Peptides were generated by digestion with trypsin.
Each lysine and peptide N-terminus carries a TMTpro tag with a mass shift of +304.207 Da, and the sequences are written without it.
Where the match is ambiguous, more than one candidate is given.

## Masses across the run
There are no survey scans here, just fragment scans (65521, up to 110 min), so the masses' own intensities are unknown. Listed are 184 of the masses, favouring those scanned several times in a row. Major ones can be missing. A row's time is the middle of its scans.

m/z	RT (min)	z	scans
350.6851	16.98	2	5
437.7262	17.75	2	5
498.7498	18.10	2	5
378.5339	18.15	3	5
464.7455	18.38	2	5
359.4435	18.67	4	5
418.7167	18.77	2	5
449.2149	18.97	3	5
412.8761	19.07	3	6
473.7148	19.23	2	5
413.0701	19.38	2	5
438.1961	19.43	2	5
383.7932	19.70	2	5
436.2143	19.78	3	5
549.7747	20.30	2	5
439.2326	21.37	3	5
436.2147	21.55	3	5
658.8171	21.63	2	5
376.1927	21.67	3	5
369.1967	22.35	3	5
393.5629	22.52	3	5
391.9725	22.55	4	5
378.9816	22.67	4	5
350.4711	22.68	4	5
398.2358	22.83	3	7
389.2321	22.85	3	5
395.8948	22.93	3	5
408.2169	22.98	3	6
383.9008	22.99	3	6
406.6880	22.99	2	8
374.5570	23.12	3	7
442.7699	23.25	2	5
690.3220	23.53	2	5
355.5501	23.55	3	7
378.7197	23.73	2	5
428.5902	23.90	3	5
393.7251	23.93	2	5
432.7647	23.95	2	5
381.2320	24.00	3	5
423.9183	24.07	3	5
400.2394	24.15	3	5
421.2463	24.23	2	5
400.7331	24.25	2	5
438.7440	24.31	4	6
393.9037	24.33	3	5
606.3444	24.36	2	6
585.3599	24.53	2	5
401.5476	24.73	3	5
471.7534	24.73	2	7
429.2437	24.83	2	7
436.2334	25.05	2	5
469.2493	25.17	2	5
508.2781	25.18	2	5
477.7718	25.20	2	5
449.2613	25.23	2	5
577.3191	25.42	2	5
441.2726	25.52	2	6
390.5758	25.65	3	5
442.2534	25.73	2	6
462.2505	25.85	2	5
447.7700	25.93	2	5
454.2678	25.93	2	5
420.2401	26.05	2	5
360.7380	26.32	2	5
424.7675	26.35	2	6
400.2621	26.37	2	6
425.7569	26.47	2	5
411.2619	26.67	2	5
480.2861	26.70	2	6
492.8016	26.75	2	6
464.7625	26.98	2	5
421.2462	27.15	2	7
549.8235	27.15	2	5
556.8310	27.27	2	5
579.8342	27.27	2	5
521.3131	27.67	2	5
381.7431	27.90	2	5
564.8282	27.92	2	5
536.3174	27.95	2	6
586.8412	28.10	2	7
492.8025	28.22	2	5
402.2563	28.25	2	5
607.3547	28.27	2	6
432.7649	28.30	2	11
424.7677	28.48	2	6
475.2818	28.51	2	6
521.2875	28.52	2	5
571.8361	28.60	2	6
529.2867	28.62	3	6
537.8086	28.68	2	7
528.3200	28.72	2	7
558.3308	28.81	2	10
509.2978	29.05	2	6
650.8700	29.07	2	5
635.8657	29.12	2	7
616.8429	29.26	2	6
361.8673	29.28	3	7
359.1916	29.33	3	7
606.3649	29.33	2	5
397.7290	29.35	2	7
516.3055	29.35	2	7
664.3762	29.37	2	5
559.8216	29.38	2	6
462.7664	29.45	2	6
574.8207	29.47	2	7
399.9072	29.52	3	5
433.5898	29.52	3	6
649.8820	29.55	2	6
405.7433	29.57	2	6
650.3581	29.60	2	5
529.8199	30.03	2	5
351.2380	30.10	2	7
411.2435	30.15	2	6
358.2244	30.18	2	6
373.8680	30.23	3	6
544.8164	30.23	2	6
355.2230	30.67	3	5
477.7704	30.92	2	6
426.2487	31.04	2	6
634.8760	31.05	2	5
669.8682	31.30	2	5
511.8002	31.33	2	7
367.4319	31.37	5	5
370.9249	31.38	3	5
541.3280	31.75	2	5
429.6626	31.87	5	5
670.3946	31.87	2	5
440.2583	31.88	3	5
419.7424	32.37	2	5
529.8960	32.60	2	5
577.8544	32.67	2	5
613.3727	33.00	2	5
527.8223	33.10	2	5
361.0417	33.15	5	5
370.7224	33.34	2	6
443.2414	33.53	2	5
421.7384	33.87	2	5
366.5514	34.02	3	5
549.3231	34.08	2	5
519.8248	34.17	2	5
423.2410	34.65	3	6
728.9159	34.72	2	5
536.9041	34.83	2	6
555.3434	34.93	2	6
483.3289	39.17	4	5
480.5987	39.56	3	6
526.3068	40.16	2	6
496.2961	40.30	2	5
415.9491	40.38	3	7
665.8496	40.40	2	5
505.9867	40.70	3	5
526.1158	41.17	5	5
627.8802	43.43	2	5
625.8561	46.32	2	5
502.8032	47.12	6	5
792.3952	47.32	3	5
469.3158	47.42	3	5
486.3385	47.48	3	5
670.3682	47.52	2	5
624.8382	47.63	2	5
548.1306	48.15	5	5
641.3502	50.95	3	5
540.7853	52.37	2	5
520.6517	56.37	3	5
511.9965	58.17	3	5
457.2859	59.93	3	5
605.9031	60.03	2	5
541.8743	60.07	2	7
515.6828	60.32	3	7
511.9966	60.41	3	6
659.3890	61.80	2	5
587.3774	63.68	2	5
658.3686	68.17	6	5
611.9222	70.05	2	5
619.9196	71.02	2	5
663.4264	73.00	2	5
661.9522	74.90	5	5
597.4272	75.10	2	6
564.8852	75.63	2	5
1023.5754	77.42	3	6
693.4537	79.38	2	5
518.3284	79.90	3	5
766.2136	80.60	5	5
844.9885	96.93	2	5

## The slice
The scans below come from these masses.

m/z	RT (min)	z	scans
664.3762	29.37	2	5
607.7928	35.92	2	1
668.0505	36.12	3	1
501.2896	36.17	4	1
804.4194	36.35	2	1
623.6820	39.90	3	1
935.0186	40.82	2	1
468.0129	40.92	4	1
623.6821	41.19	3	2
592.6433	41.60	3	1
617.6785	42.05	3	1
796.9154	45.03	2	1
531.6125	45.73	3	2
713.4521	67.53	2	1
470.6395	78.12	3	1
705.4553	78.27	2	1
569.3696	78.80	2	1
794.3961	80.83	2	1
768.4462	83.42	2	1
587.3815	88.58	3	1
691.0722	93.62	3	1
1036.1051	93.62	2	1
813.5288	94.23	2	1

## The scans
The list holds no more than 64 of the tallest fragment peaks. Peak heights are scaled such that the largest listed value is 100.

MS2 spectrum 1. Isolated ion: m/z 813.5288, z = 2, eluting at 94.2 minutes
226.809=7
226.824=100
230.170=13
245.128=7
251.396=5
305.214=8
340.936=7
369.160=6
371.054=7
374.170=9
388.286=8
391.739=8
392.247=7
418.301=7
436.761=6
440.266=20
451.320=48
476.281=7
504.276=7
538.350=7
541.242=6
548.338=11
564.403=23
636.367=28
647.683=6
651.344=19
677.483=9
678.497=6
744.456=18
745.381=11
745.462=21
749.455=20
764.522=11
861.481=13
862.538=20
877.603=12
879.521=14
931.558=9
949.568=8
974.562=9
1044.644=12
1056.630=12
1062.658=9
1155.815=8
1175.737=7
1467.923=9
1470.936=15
Peptide call: SMLLLSLLK
Certainty: secure, 99%
Assignments: 305.214 (whole tag); 392.247 (b(1)); 451.320 (y(1)); 564.403 (y(2)); 636.367 (b(3)); 677.483 (y(3)); 749.455 (b(4)); 764.522 (y(4)); 862.538 (b(5)); 877.603 (y(5)); 931.558 (b(6)-H2O); 949.568 (b(6)); 1044.644 (b(7)-H2O); 1062.658 (b(7)); 1175.737 (b(8))
Probable second peptide in the scan: MTNPLLTPFELPPFSK/3 at m/z 814.13, with 538.350 (y(2)); 651.344 (b(3)); 861.481 (b(5)); 879.521 (y(5)); 974.562 (b(6))

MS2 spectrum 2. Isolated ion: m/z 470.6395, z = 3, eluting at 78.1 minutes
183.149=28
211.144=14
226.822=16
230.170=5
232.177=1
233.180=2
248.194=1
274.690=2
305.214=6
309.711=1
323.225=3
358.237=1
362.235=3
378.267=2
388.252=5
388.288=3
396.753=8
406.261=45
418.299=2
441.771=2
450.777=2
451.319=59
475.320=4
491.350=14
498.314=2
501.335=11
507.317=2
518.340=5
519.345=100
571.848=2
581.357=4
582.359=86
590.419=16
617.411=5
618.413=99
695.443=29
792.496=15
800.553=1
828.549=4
Peptide call: TLVPLMK
Certainty: secure, 99%
Assignments: 183.149 (int PL-CO); 211.144 (int PL); 305.214 (whole tag); 378.267 (a(1)); 396.753 (y(4)++); 406.261 (b(1)); 451.319 (y(1)); 491.350 (a(2)); 501.335 (b(2)-H2O); 519.345 (b(2)); 582.359 (y(2)); 590.419 (a(3)); 618.413 (b(3)); 695.443 (y(3)); 792.496 (y(4)); 800.553 (a(5)); 828.549 (b(5))

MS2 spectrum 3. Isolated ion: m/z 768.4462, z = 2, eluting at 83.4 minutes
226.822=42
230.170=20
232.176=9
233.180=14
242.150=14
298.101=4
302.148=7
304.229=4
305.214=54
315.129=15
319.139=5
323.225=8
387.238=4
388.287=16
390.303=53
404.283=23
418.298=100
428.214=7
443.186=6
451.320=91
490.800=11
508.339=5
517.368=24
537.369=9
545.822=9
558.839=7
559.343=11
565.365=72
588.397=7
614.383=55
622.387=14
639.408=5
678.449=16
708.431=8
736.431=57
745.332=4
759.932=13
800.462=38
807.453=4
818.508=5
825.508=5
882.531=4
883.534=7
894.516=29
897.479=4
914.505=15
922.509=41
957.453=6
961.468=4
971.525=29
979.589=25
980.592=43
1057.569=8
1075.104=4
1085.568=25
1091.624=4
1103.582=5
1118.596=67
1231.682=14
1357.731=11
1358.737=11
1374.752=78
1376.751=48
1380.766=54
Peptide call: IFGNWYK
Certainty: secure, 99%
Assignments: 305.214 (whole tag); 319.139 (int FGN); 390.303 (a(1)); 418.298 (b(1)); 451.320 (y(1)); 537.369 (a(2)); 565.365 (b(2)); 614.383 (y(2)); 622.387 (b(3)); 708.431 (a(4)); 736.431 (b(4)); 759.932 (precursor-NH3++); 800.462 (y(3)); 894.516 (a(5)); 897.479 (y(4)-NH3); 914.505 (y(4)); 922.509 (b(5)); 971.525 (y(5)); 1085.568 (b(6)); 1118.596 (y(6))

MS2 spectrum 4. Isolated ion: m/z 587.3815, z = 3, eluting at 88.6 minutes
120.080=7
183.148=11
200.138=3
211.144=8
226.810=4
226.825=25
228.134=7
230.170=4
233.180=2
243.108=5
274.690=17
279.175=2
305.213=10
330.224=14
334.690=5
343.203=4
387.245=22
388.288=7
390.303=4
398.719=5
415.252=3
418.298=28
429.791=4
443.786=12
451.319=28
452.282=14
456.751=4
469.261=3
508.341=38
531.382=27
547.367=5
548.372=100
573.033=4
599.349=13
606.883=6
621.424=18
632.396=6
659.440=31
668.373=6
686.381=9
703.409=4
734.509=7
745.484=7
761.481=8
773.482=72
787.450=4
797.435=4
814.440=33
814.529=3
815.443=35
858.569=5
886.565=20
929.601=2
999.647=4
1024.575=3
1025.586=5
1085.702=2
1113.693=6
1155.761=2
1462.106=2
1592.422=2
Peptide call: LLQNLLNVPK
Certainty: secure, 99%
Assignments: 200.138 (int NL-CO); 228.134 (int NL); 243.108 (int QN); 274.690 (y(2)++); 305.213 (whole tag); 390.303 (a(1)); 418.298 (b(1)); 451.319 (y(1)); 531.382 (b(2)); 548.372 (y(2)); 659.440 (b(3)); 745.484 (a(4)); 761.481 (y(4)); 773.482 (b(4)); 858.569 (a(5)); 886.565 (b(5)); 999.647 (b(6)); 1085.702 (a(7)); 1113.693 (b(7))

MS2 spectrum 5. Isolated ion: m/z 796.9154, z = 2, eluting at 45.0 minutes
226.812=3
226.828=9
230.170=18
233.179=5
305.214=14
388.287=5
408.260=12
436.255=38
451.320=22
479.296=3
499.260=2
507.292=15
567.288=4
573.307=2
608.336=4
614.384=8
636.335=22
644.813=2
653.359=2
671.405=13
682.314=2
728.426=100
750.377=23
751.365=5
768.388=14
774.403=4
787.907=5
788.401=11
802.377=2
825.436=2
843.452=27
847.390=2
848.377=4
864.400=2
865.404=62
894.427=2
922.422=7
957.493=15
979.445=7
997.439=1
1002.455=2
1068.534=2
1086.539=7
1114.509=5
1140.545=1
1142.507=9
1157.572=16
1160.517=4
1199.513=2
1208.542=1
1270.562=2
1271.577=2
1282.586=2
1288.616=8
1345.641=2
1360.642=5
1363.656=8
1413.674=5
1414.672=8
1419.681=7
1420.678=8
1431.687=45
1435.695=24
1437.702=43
Peptide call: MAENN(+0.98)GGYK
Certainty: secure, 99%
Assignments: 305.214 (whole tag); 408.260 (a(1)); 436.255 (b(1)); 451.320 (y(1)); 479.296 (a(2)); 507.292 (b(2)); 608.336 (a(3)); 614.384 (y(2)); 636.335 (b(3)); 671.405 (y(3)); 728.426 (y(4)); 750.377 (b(4)); 787.907 (precursor-H2O++); 788.401 (precursor-NH3++); 843.452 (y(5)); 847.390 (b(5)-H2O); 848.377 (b(5)-NH3); 865.404 (b(5)); 894.427 (a(6)); 922.422 (b(6)); 957.493 (y(6)); 979.445 (b(7)); 1068.534 (y(7)-H2O); 1086.539 (y(7)); 1114.509 (a(8)); 1140.545 (y(8)-NH3); 1142.507 (b(8)); 1157.572 (y(8))

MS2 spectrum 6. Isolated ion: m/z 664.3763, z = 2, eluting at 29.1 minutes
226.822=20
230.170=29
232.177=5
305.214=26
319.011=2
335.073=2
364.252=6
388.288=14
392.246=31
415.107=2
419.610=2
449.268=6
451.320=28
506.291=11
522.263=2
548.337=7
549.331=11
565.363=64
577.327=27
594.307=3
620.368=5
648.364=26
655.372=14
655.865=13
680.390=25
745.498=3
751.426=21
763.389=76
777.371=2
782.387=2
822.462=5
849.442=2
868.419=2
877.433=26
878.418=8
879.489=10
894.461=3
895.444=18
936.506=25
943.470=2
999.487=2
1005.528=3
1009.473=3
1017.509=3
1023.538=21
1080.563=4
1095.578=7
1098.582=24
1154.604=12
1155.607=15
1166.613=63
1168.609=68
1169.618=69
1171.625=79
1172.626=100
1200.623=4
Peptide call: SGGAADNK
Certainty: secure, 99%
Assignments: 305.214 (whole tag); 364.252 (a(1)); 392.246 (b(1)); 449.268 (b(2)); 451.320 (y(1)); 506.291 (b(3)); 548.337 (y(2)-NH3); 549.331 (a(4)); 565.363 (y(2)); 577.327 (b(4)); 620.368 (a(5)); 648.364 (b(5)); 655.372 (precursor-H2O++); 655.865 (precursor-NH3++); 680.390 (y(3)); 751.426 (y(4)); 763.389 (b(6)); 822.462 (y(5)); 849.442 (a(7)); 877.433 (b(7)); 879.489 (y(6)); 936.506 (y(7))

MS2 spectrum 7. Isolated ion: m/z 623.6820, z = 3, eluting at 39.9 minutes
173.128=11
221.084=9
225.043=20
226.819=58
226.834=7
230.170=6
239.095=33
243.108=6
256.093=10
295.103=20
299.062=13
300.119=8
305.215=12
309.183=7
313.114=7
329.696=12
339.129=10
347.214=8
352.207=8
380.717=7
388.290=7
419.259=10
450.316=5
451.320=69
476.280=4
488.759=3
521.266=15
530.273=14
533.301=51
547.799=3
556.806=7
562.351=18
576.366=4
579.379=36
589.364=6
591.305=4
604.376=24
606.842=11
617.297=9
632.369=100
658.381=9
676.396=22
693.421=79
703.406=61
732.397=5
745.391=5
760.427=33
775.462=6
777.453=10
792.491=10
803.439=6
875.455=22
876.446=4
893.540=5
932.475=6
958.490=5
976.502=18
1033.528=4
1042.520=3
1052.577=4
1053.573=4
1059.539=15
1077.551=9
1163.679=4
Peptide call: NGGVAGN(+0.98)TTVNQK
Certainty: secure, 99%
Assignments: 243.108 (int NQ); 305.215 (whole tag); 347.214 (y(3)++); 419.259 (b(1)); 451.320 (y(1)); 476.280 (b(2)); 533.301 (b(3)); 562.351 (y(2)-NH3); 579.379 (y(2)); 604.376 (a(4)); 632.369 (b(4)); 676.396 (y(3)-NH3); 693.421 (y(3)); 703.406 (b(5)); 760.427 (b(6)); 775.462 (y(4)-NH3); 792.491 (y(4)); 875.455 (b(7)); 893.540 (y(5)); 958.490 (b(8)-H2O); 976.502 (b(8)); 1059.539 (b(9)-H2O); 1077.551 (b(9))

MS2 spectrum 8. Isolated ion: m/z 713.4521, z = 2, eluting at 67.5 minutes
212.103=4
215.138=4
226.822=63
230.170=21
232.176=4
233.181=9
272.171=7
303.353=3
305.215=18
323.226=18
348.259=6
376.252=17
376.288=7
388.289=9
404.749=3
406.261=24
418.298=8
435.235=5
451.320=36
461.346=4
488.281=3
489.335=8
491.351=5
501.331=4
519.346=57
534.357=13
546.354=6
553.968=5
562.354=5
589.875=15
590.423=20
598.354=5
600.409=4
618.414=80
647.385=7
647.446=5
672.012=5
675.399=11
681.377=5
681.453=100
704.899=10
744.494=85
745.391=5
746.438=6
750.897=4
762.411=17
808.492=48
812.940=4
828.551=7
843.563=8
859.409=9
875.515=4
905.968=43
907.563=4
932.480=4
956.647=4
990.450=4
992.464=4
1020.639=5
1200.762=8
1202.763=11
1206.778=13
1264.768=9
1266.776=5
Compared with scan 2, the neutral mass is about 15.99 Da heavier. Shared peaks include scan 2's b(1), b(2), b(3), b(5) and y(1). Shifted by that mass, divided by the ion's charge: that scan's y(2) to 598.354, y(4) to 808.492, y(4)++ to 404.749.
Peptide call: TLVPLM(+15.99)K
Certainty: probable, 95%
Assignments: 305.215 (whole tag); 404.749 (y(4)++); 406.261 (b(1)); 451.320 (y(1)); 491.351 (a(2)); 501.331 (b(2)-H2O); 519.346 (b(2)); 534.357 (y(2)-CH4SO); 590.423 (a(3)); 598.354 (y(2)); 600.409 (b(3)-H2O); 618.414 (b(3)); 681.453 (precursor-CH4SO++); 744.494 (y(4)-CH4SO); 808.492 (y(4)); 828.551 (b(5)); 843.563 (y(5)-CH4SO); 907.563 (y(5)); 956.647 (y(6)-CH4SO); 1020.639 (y(6))

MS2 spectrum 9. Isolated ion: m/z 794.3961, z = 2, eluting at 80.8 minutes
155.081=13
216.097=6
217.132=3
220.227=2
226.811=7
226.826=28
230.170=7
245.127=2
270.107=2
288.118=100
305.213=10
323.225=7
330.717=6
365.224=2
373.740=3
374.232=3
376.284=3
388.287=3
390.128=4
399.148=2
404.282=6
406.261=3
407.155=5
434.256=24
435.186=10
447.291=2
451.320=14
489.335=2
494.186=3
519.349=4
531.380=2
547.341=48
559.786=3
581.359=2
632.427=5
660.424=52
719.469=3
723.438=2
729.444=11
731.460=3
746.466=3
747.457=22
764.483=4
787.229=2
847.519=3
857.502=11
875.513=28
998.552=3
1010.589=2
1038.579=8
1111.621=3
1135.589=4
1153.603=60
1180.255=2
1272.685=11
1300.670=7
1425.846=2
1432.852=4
Peptide call: ELLSQYDFPGD
Certainty: secure, 99%
Assignments: 155.081 (int PG); 216.097 (int SQ); 217.132 (int FP-CO); 245.127 (int FP); 270.107 (y(3)-H2O); 288.118 (y(3)); 305.213 (whole tag); 406.261 (a(1)); 407.155 (int QYD); 434.256 (b(1)); 435.186 (y(4)); 494.186 (int SQYD); 519.349 (a(2)); 547.341 (b(2)); 632.427 (a(3)); 660.424 (b(3)); 729.444 (b(4)-H2O); 747.457 (b(4)); 847.519 (a(5)); 857.502 (b(5)-H2O); 875.513 (b(5)); 1038.579 (b(6)); 1135.589 (b(7)-H2O); 1153.603 (b(7)); 1300.670 (b(8))

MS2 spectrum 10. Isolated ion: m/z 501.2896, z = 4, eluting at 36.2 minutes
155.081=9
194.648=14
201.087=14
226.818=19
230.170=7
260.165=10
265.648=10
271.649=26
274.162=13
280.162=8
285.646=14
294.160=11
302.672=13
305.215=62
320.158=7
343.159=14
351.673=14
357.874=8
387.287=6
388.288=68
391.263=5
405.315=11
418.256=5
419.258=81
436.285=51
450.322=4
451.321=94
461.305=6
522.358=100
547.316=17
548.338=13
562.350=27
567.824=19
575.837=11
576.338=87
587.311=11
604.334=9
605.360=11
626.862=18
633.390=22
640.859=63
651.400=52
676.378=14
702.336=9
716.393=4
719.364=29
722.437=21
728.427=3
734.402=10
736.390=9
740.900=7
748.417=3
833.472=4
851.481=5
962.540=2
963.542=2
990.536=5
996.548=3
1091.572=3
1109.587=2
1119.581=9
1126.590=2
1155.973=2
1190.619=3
Peptide call: NQGDKEAEAK
Certainty: secure, 99%
Assignments: 201.087 (int EA); 305.215 (whole tag); 391.263 (a(1)); 419.258 (b(1)); 451.321 (y(1)); 522.358 (y(2)); 547.316 (b(2)); 548.338 (int DK); 562.350 (int KE); 567.824 (b(5)-NH3++); 576.338 (b(5)++); 587.311 (b(3)-NH3); 604.334 (b(3)); 605.360 (int GDK); 633.390 (y(3)-H2O); 640.859 (b(6)++); 651.400 (y(3)); 676.378 (b(7)++); 702.336 (b(4)-NH3); 719.364 (b(4)); 722.437 (y(4)); 734.402 (int GDKE); 740.900 (b(8)++); 748.417 (int DKEA); 833.472 (y(5)-H2O); 851.481 (y(5))

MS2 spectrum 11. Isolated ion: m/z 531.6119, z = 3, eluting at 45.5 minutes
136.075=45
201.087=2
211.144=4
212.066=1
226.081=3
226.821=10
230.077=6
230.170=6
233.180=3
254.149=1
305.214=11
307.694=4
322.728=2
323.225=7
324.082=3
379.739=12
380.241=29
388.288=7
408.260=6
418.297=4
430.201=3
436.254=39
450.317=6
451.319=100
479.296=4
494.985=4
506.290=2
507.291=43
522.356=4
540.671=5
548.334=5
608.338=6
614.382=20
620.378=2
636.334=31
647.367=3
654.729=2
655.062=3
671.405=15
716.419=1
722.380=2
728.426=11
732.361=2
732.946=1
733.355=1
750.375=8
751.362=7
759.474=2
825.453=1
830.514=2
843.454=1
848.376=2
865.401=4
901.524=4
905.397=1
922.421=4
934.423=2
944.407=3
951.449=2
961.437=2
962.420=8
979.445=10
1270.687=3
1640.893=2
Same neutral mass as scan 5, at another charge. Recurring here: scan 5's b(5), b(6), b(7), y(1), y(2), y(3), y(4) and y(5).
Peptide call: MAENN(+0.98)GGYK
Certainty: probable, 95%
Assignments: 136.075 (Imm-Y); 201.087 (int AE); 230.077 (int NN(+0.98)); 305.214 (whole tag); 307.694 (y(2)++); 408.260 (a(1)); 436.254 (b(1)); 451.319 (y(1)); 479.296 (a(2)); 507.291 (b(2)); 608.338 (a(3)); 614.382 (y(2)); 636.334 (b(3)); 671.405 (y(3)); 722.380 (a(4)); 728.426 (y(4)); 732.361 (b(4)-H2O); 733.355 (b(4)-NH3); 750.375 (b(4)); 843.454 (y(5)); 848.376 (b(5)-NH3); 865.401 (b(5)); 905.397 (b(6)-NH3); 922.421 (b(6)); 951.449 (a(7)); 961.437 (b(7)-H2O); 962.420 (b(7)-NH3); 979.445 (b(7))

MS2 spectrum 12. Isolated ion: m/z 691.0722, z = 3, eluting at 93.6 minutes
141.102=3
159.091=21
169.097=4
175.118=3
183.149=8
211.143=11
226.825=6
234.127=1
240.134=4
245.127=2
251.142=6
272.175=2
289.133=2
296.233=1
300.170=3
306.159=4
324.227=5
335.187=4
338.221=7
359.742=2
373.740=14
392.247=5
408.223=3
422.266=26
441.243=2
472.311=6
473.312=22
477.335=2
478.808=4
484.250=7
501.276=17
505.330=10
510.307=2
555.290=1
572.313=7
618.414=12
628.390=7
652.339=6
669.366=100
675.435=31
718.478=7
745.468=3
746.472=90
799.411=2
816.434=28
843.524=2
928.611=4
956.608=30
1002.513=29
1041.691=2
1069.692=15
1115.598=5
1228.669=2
Peptide call: SLLGAPLIWFPAPAASR
Certainty: secure, 99%
Assignments: 141.102 (int AP-CO); 159.091 (Imm-W); 169.097 (int AP); 175.118 (y(1)); 183.149 (int PL-CO); 211.143 (int PL); 240.134 (int APA); 245.127 (y(2)-NH3); 251.142 (y(5)++); 272.175 (int IW-CO); 300.170 (int IW); 324.227 (int PLI); 335.187 (y(7)++); 392.247 (b(1)); 408.223 (int PAPAA); 477.335 (a(2)); 484.250 (y(5)-NH3); 501.276 (y(5)); 505.330 (b(2)); 510.307 (int PLIW); 555.290 (y(6)-NH3); 572.313 (y(6)); 618.414 (b(3)); 652.339 (y(7)-NH3); 669.366 (y(7)); 675.435 (b(4)); 718.478 (a(5)); 746.472 (b(5)); 799.411 (y(8)-NH3); 816.434 (y(8)); 843.524 (b(6)); 928.611 (a(7)); 956.608 (b(7)); 1002.513 (y(9)); 1041.691 (a(8)); 1069.692 (b(8)); 1115.598 (y(10))

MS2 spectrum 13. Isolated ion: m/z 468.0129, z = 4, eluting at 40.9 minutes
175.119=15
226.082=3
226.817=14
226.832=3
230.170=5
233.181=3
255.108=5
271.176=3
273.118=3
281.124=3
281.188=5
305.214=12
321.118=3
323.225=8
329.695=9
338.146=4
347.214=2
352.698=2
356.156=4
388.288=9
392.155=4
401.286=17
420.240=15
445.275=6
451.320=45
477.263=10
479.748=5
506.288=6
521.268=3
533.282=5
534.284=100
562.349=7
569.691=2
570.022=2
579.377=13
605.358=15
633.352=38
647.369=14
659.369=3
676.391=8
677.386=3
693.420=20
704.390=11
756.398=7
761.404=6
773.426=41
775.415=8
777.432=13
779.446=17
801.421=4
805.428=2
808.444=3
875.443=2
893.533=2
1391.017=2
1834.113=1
Same neutral mass as scan 7, in a different charge state. A modification may sit on another residue here, which would move the fragments between the two sites. Shared peaks include that scan's y(1), y(2), y(3), y(3)++ and y(5).
Peptide call: N(+0.98)GGVAGNTTVNQK
Certainty: secure, 99%
Assignments: 255.108 (int GNT-H2O); 273.118 (int GNT); 305.214 (whole tag); 347.214 (y(3)++); 420.240 (b(1)); 451.320 (y(1)); 477.263 (b(2)); 506.288 (a(3)); 534.284 (b(3)); 562.349 (y(2)-NH3); 579.377 (y(2)); 605.358 (a(4)); 633.352 (b(4)); 659.369 (y(10)-H2O++); 676.391 (y(3)-NH3); 693.420 (y(3)); 704.390 (b(5)); 761.404 (b(6)); 893.533 (y(5))

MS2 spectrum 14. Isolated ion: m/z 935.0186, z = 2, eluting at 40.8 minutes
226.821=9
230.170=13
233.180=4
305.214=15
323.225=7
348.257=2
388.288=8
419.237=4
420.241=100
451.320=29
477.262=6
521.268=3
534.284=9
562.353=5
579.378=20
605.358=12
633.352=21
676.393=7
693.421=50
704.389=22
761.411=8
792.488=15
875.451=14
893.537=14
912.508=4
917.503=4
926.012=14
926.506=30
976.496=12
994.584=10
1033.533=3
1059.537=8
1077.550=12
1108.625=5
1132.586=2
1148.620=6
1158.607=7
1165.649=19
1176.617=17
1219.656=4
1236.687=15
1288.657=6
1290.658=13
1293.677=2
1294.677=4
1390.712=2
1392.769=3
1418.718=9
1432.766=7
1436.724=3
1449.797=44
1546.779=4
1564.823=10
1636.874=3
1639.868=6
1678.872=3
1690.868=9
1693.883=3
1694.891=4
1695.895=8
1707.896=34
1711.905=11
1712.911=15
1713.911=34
Same neutral mass as scan 13, in a different charge state and at about the same time. The peaks in common include scan 13's b(3), b(4), b(5), b(6), y(1), y(2), y(3) and y(5).
Peptide call: N(+0.98)GGVAGNTTVNQK
Certainty: secure, 99%
Assignments: 305.214 (whole tag); 420.241 (b(1)); 451.320 (y(1)); 477.262 (b(2)); 534.284 (b(3)); 562.353 (y(2)-NH3); 579.378 (y(2)); 605.358 (a(4)); 633.352 (b(4)); 676.393 (y(3)-NH3); 693.421 (y(3)); 704.389 (b(5)); 761.411 (b(6)); 792.488 (y(4)); 875.451 (b(7)); 893.537 (y(5)); 926.012 (precursor-H2O++); 926.506 (precursor-NH3++); 976.496 (b(8)); 994.584 (y(6)); 1059.537 (b(9)-H2O); 1077.550 (b(9)); 1108.625 (y(7)); 1148.620 (y(8)-NH3); 1158.607 (b(10)-H2O); 1165.649 (y(8)); 1176.617 (b(10)); 1219.656 (y(9)-NH3); 1236.687 (y(9)); 1290.658 (b(11)); 1392.769 (y(11)); 1418.718 (b(12)); 1432.766 (y(12)-NH3); 1449.797 (y(12))

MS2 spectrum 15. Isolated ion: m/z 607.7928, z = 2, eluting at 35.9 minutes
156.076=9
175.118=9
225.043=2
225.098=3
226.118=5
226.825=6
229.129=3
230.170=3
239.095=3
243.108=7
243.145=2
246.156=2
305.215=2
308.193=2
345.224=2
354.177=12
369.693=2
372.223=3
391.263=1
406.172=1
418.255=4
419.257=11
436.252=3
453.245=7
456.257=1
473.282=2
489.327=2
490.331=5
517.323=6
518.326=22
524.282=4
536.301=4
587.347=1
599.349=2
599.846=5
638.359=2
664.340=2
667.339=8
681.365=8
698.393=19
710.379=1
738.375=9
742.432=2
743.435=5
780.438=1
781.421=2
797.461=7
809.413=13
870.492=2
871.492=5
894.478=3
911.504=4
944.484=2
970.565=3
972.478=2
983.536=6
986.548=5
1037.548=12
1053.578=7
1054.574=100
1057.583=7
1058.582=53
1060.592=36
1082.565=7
Peptide call: GSSMAAYSH
Certainty: probable, 85%
Not ruled out: anything else - outside chance, 15%
Assignments: 156.076 (y(1)); 225.098 (y(2)-H2O); 243.108 (y(2)); 305.215 (whole tag); 406.172 (y(3)); 536.301 (b(3)); 667.339 (b(4)); 710.379 (a(5)); 738.375 (b(5)); 781.421 (a(6)); 809.413 (b(6)); 944.484 (a(7)); 972.478 (b(7))

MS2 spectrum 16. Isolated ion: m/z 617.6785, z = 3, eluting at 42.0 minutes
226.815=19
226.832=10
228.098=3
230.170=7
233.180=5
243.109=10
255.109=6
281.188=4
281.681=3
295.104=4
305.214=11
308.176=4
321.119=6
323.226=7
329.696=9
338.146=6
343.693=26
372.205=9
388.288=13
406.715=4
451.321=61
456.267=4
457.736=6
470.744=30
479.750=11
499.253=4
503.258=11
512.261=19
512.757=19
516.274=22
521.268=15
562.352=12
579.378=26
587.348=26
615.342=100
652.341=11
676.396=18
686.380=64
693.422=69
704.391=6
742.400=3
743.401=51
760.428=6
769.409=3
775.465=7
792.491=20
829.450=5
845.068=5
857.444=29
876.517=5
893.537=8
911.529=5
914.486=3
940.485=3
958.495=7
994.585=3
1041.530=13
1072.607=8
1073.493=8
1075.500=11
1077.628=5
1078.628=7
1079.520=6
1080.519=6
Relative to scan 13, the neutral mass is about 18.01 Da lighter. The peaks in common include scan 13's y(1), y(2), y(3) and y(5). Moved by the same mass: that scan's b(3) to 516.274, b(4) to 615.342, b(5) to 686.380, b(6) to 743.401.
Peptide call: N(-17.03)GGVAGNTTVNQK
Certainty: favoured, 70%
Not ruled out: anything else - outside chance, 30%
Assignments: 243.109 (int NQ); 281.681 (y(2)-NH3++); 305.214 (whole tag); 451.321 (y(1)); 516.274 (b(3)); 562.352 (y(2)-NH3); 579.378 (y(2)); 587.348 (a(4)); 615.342 (b(4)); 676.396 (y(3)-NH3); 686.380 (b(5)); 693.422 (y(3)); 743.401 (b(6)); 775.465 (y(4)-NH3); 792.491 (y(4)); 829.450 (a(7)); 857.444 (b(7)); 876.517 (y(5)-NH3); 893.537 (y(5)); 940.485 (b(8)-H2O); 958.495 (b(8)); 994.585 (y(6)); 1041.530 (b(9)-H2O)

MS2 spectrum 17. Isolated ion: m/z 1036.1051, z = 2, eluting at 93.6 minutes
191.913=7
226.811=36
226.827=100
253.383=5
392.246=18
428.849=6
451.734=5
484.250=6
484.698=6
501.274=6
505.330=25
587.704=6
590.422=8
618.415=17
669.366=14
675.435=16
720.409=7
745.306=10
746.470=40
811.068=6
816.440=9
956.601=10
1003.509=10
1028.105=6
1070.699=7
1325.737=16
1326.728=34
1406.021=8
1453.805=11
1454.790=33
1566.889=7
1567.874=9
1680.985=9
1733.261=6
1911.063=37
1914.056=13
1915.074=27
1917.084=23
Same neutral mass as scan 12, in a different charge state and at about the same time. The peaks in common include scan 12's b(2), b(3), b(4), b(5), b(7), y(5), y(7) and y(8).
Peptide call: SLLGAPLIWFPAPAASR
Certainty: secure, 99%
Assignments: 392.246 (b(1)); 484.250 (y(5)-NH3); 501.274 (y(5)); 505.330 (b(2)); 590.422 (a(3)); 618.415 (b(3)); 669.366 (y(7)); 675.435 (b(4)); 746.470 (b(5)); 816.440 (y(8)); 956.601 (b(7)); 1325.737 (y(12)); 1453.805 (y(14)); 1566.889 (y(15))

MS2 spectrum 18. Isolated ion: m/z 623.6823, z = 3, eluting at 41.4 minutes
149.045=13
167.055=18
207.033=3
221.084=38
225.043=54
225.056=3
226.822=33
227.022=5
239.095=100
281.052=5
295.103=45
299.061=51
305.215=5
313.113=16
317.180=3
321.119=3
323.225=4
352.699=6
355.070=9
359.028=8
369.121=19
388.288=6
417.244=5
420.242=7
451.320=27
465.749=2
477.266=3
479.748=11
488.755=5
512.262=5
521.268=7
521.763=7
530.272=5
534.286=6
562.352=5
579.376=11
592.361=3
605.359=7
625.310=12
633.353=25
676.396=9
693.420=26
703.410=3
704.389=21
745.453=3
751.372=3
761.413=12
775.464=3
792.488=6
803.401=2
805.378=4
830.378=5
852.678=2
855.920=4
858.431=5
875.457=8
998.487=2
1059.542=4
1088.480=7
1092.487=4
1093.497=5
Same precursor as scan 7. A modification may sit on another residue here, which would move the fragments between the two sites. Recurring here: that scan's b(7), y(1), y(2), y(3) and y(4).
Peptide call: N(+0.98)GGVAGNTTVNQK
Certainty: secure, 99%
Assignments: 305.215 (whole tag); 420.242 (b(1)); 451.320 (y(1)); 477.266 (b(2)); 534.286 (b(3)); 562.352 (y(2)-NH3); 579.376 (y(2)); 605.359 (a(4)); 633.353 (b(4)); 676.396 (y(3)-NH3); 693.420 (y(3)); 704.389 (b(5)); 761.413 (b(6)); 775.464 (y(4)-NH3); 792.488 (y(4)); 858.431 (b(7)-NH3); 875.457 (b(7)); 1059.542 (b(9)-H2O)

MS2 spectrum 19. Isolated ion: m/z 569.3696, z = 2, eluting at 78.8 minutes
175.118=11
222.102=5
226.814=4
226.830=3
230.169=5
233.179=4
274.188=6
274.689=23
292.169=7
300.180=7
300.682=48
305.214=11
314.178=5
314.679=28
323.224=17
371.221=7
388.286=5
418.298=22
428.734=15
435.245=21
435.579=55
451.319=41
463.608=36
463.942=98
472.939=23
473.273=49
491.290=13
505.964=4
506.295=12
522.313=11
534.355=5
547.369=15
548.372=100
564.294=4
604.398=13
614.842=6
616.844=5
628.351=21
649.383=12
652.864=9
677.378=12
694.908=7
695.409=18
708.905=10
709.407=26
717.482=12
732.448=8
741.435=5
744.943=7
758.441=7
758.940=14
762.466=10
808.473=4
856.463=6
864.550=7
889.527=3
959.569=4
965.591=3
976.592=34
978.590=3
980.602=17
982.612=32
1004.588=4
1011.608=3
Peptide call: SVLIFVR
Certainty: probable, 90%
Assignments: 175.118 (y(1)); 274.188 (y(2)); 305.214 (whole tag); 604.398 (b(3)); 717.482 (b(4)); 864.550 (b(5))

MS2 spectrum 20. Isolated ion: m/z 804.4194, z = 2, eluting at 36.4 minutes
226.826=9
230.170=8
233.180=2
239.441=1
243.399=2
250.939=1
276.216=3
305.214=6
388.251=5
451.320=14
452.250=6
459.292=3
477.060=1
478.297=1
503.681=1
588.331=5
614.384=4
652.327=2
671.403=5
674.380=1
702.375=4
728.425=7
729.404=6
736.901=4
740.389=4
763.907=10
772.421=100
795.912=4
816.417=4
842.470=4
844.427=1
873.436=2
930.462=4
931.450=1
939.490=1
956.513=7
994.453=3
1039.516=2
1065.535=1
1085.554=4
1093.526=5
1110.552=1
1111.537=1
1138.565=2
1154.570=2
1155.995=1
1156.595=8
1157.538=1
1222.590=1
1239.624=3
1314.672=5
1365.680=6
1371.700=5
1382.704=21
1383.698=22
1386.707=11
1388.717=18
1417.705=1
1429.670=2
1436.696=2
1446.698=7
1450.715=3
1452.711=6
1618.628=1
Against scan 5, the neutral mass is about 15.01 Da heavier. Shared peaks include that scan's y(1), y(2), y(3) and y(4). Moved by the same mass: scan 5's b(7) to 994.453, b(8) to 1157.538.
Peptide call: M(+15.99)AENNGGYK
Certainty: secure, 99%
Assignments: 305.214 (whole tag); 451.320 (y(1)); 452.250 (b(1)); 459.292 (b(2)-CH4SO); 588.331 (b(3)-CH4SO); 614.384 (y(2)); 652.327 (b(3)); 671.403 (y(3)); 702.375 (b(4)-CH4SO); 728.425 (y(4)); 772.421 (precursor-CH4SO++); 795.912 (precursor-NH3++); 816.417 (b(5)-CH4SO); 842.470 (y(5)); 873.436 (b(6)-CH4SO); 930.462 (b(7)-CH4SO); 939.490 (y(6)-NH3); 956.513 (y(6)); 994.453 (b(7)); 1085.554 (y(7)); 1093.526 (b(8)-CH4SO); 1156.595 (y(8)); 1157.538 (b(8))

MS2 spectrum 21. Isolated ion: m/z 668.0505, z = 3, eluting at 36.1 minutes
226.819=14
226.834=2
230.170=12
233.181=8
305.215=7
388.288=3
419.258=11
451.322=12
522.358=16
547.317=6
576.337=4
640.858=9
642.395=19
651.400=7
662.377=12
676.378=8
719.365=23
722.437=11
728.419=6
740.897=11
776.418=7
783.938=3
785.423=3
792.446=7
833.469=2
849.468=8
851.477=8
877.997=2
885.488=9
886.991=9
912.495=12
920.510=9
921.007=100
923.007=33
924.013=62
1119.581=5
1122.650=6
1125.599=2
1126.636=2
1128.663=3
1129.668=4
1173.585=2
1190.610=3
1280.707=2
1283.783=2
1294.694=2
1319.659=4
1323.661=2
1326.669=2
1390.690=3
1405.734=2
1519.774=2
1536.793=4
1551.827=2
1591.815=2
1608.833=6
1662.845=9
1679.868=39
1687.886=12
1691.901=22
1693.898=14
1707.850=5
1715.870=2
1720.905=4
The same neutral mass as scan 10, at another charge and at about the same time. Recurring here: scan 10's b(6)++, b(7)++, b(8)++, y(1), y(2), y(3), y(4) and y(5).
Peptide call: NQGDKEAEAK
Certainty: secure, 99%
Assignments: 305.215 (whole tag); 419.258 (b(1)); 451.322 (y(1)); 522.358 (y(2)); 547.317 (b(2)); 576.337 (b(5)++); 640.858 (b(6)++); 642.395 (y(6)++); 651.400 (y(3)); 662.377 (precursor-NH3+++); 676.378 (b(7)++); 719.365 (b(4)); 722.437 (y(4)); 728.419 (y(8)++); 740.897 (b(8)++); 776.418 (b(9)++); 783.938 (y(9)-NH3++); 792.446 (y(9)++); 833.469 (y(5)-H2O); 851.477 (y(5)); 1280.707 (b(6)); 1283.783 (y(6)); 1551.827 (b(9))

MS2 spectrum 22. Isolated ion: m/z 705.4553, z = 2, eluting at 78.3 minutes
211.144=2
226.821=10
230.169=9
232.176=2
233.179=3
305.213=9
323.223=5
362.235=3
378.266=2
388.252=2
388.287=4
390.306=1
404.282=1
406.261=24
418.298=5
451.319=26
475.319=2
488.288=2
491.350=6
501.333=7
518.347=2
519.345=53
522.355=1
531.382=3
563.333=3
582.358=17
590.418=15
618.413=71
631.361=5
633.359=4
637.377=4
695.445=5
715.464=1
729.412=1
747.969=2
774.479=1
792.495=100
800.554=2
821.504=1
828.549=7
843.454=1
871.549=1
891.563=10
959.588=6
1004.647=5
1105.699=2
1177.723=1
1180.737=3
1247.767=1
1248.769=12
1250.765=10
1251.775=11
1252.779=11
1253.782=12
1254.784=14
Same neutral mass as scan 2, at another charge and at about the same time. Recurring here: scan 2's b(1), b(2), b(3), b(5), y(1), y(2), y(3) and y(4).
Peptide call: TLVPLMK
Certainty: secure, 99%
Assignments: 211.144 (int PL); 305.213 (whole tag); 378.266 (a(1)); 406.261 (b(1)); 451.319 (y(1)); 491.350 (a(2)); 501.333 (b(2)-H2O); 519.345 (b(2)); 582.358 (y(2)); 590.418 (a(3)); 618.413 (b(3)); 695.445 (y(3)); 715.464 (b(4)); 774.479 (y(4)-H2O); 792.495 (y(4)); 800.554 (a(5)); 828.549 (b(5)); 891.563 (y(5)); 959.588 (b(6)); 1004.647 (y(6))

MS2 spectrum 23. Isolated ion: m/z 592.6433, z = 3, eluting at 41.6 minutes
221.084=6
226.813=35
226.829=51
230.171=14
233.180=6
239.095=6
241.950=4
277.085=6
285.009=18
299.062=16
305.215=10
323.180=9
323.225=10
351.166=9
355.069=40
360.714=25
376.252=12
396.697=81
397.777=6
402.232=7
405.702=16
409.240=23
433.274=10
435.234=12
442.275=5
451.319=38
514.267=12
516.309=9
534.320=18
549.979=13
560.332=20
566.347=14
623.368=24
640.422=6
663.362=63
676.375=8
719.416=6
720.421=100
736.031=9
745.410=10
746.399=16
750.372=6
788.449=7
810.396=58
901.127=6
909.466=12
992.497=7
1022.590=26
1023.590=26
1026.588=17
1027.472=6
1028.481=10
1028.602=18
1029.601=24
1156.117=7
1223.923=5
Peptide call: AGTEM(+15.99)VM(+15.99)PGDK
Certainty: secure, 99%
Assignments: 305.215 (whole tag); 360.714 (y(4)++); 376.252 (b(1)); 433.274 (b(2)); 451.319 (y(1)); 516.309 (b(3)-H2O); 534.320 (b(3)); 566.347 (y(2)); 623.368 (y(3)); 663.362 (b(4)); 720.421 (y(4)); 746.399 (b(5)-CH4SO); 810.396 (b(5)); 909.466 (b(6)); 992.497 (b(7)-CH4SO)

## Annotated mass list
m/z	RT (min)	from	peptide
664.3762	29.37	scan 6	SGGAADNK
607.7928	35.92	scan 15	GSSMAAYSH
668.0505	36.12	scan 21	NQGDKEAEAK
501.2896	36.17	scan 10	NQGDKEAEAK
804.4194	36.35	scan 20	M(+15.99)AENNGGYK
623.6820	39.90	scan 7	NGGVAGN(+0.98)TTVNQK
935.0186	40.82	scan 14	N(+0.98)GGVAGNTTVNQK
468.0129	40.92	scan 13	N(+0.98)GGVAGNTTVNQK
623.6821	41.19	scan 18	N(+0.98)GGVAGNTTVNQK
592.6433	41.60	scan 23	AGTEM(+15.99)VM(+15.99)PGDK
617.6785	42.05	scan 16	N(-17.03)GGVAGNTTVNQK (uncertain)
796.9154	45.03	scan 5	MAENN(+0.98)GGYK
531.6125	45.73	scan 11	MAENN(+0.98)GGYK
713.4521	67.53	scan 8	TLVPLM(+15.99)K
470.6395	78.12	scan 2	TLVPLMK
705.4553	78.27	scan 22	TLVPLMK
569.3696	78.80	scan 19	SVLIFVR
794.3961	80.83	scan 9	ELLSQYDFPGD
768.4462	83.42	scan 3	IFGNWYK
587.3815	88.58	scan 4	LLQNLLNVPK
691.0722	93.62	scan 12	SLLGAPLIWFPAPAASR
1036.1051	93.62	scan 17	SLLGAPLIWFPAPAASR
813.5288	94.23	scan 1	SMLLLSLLK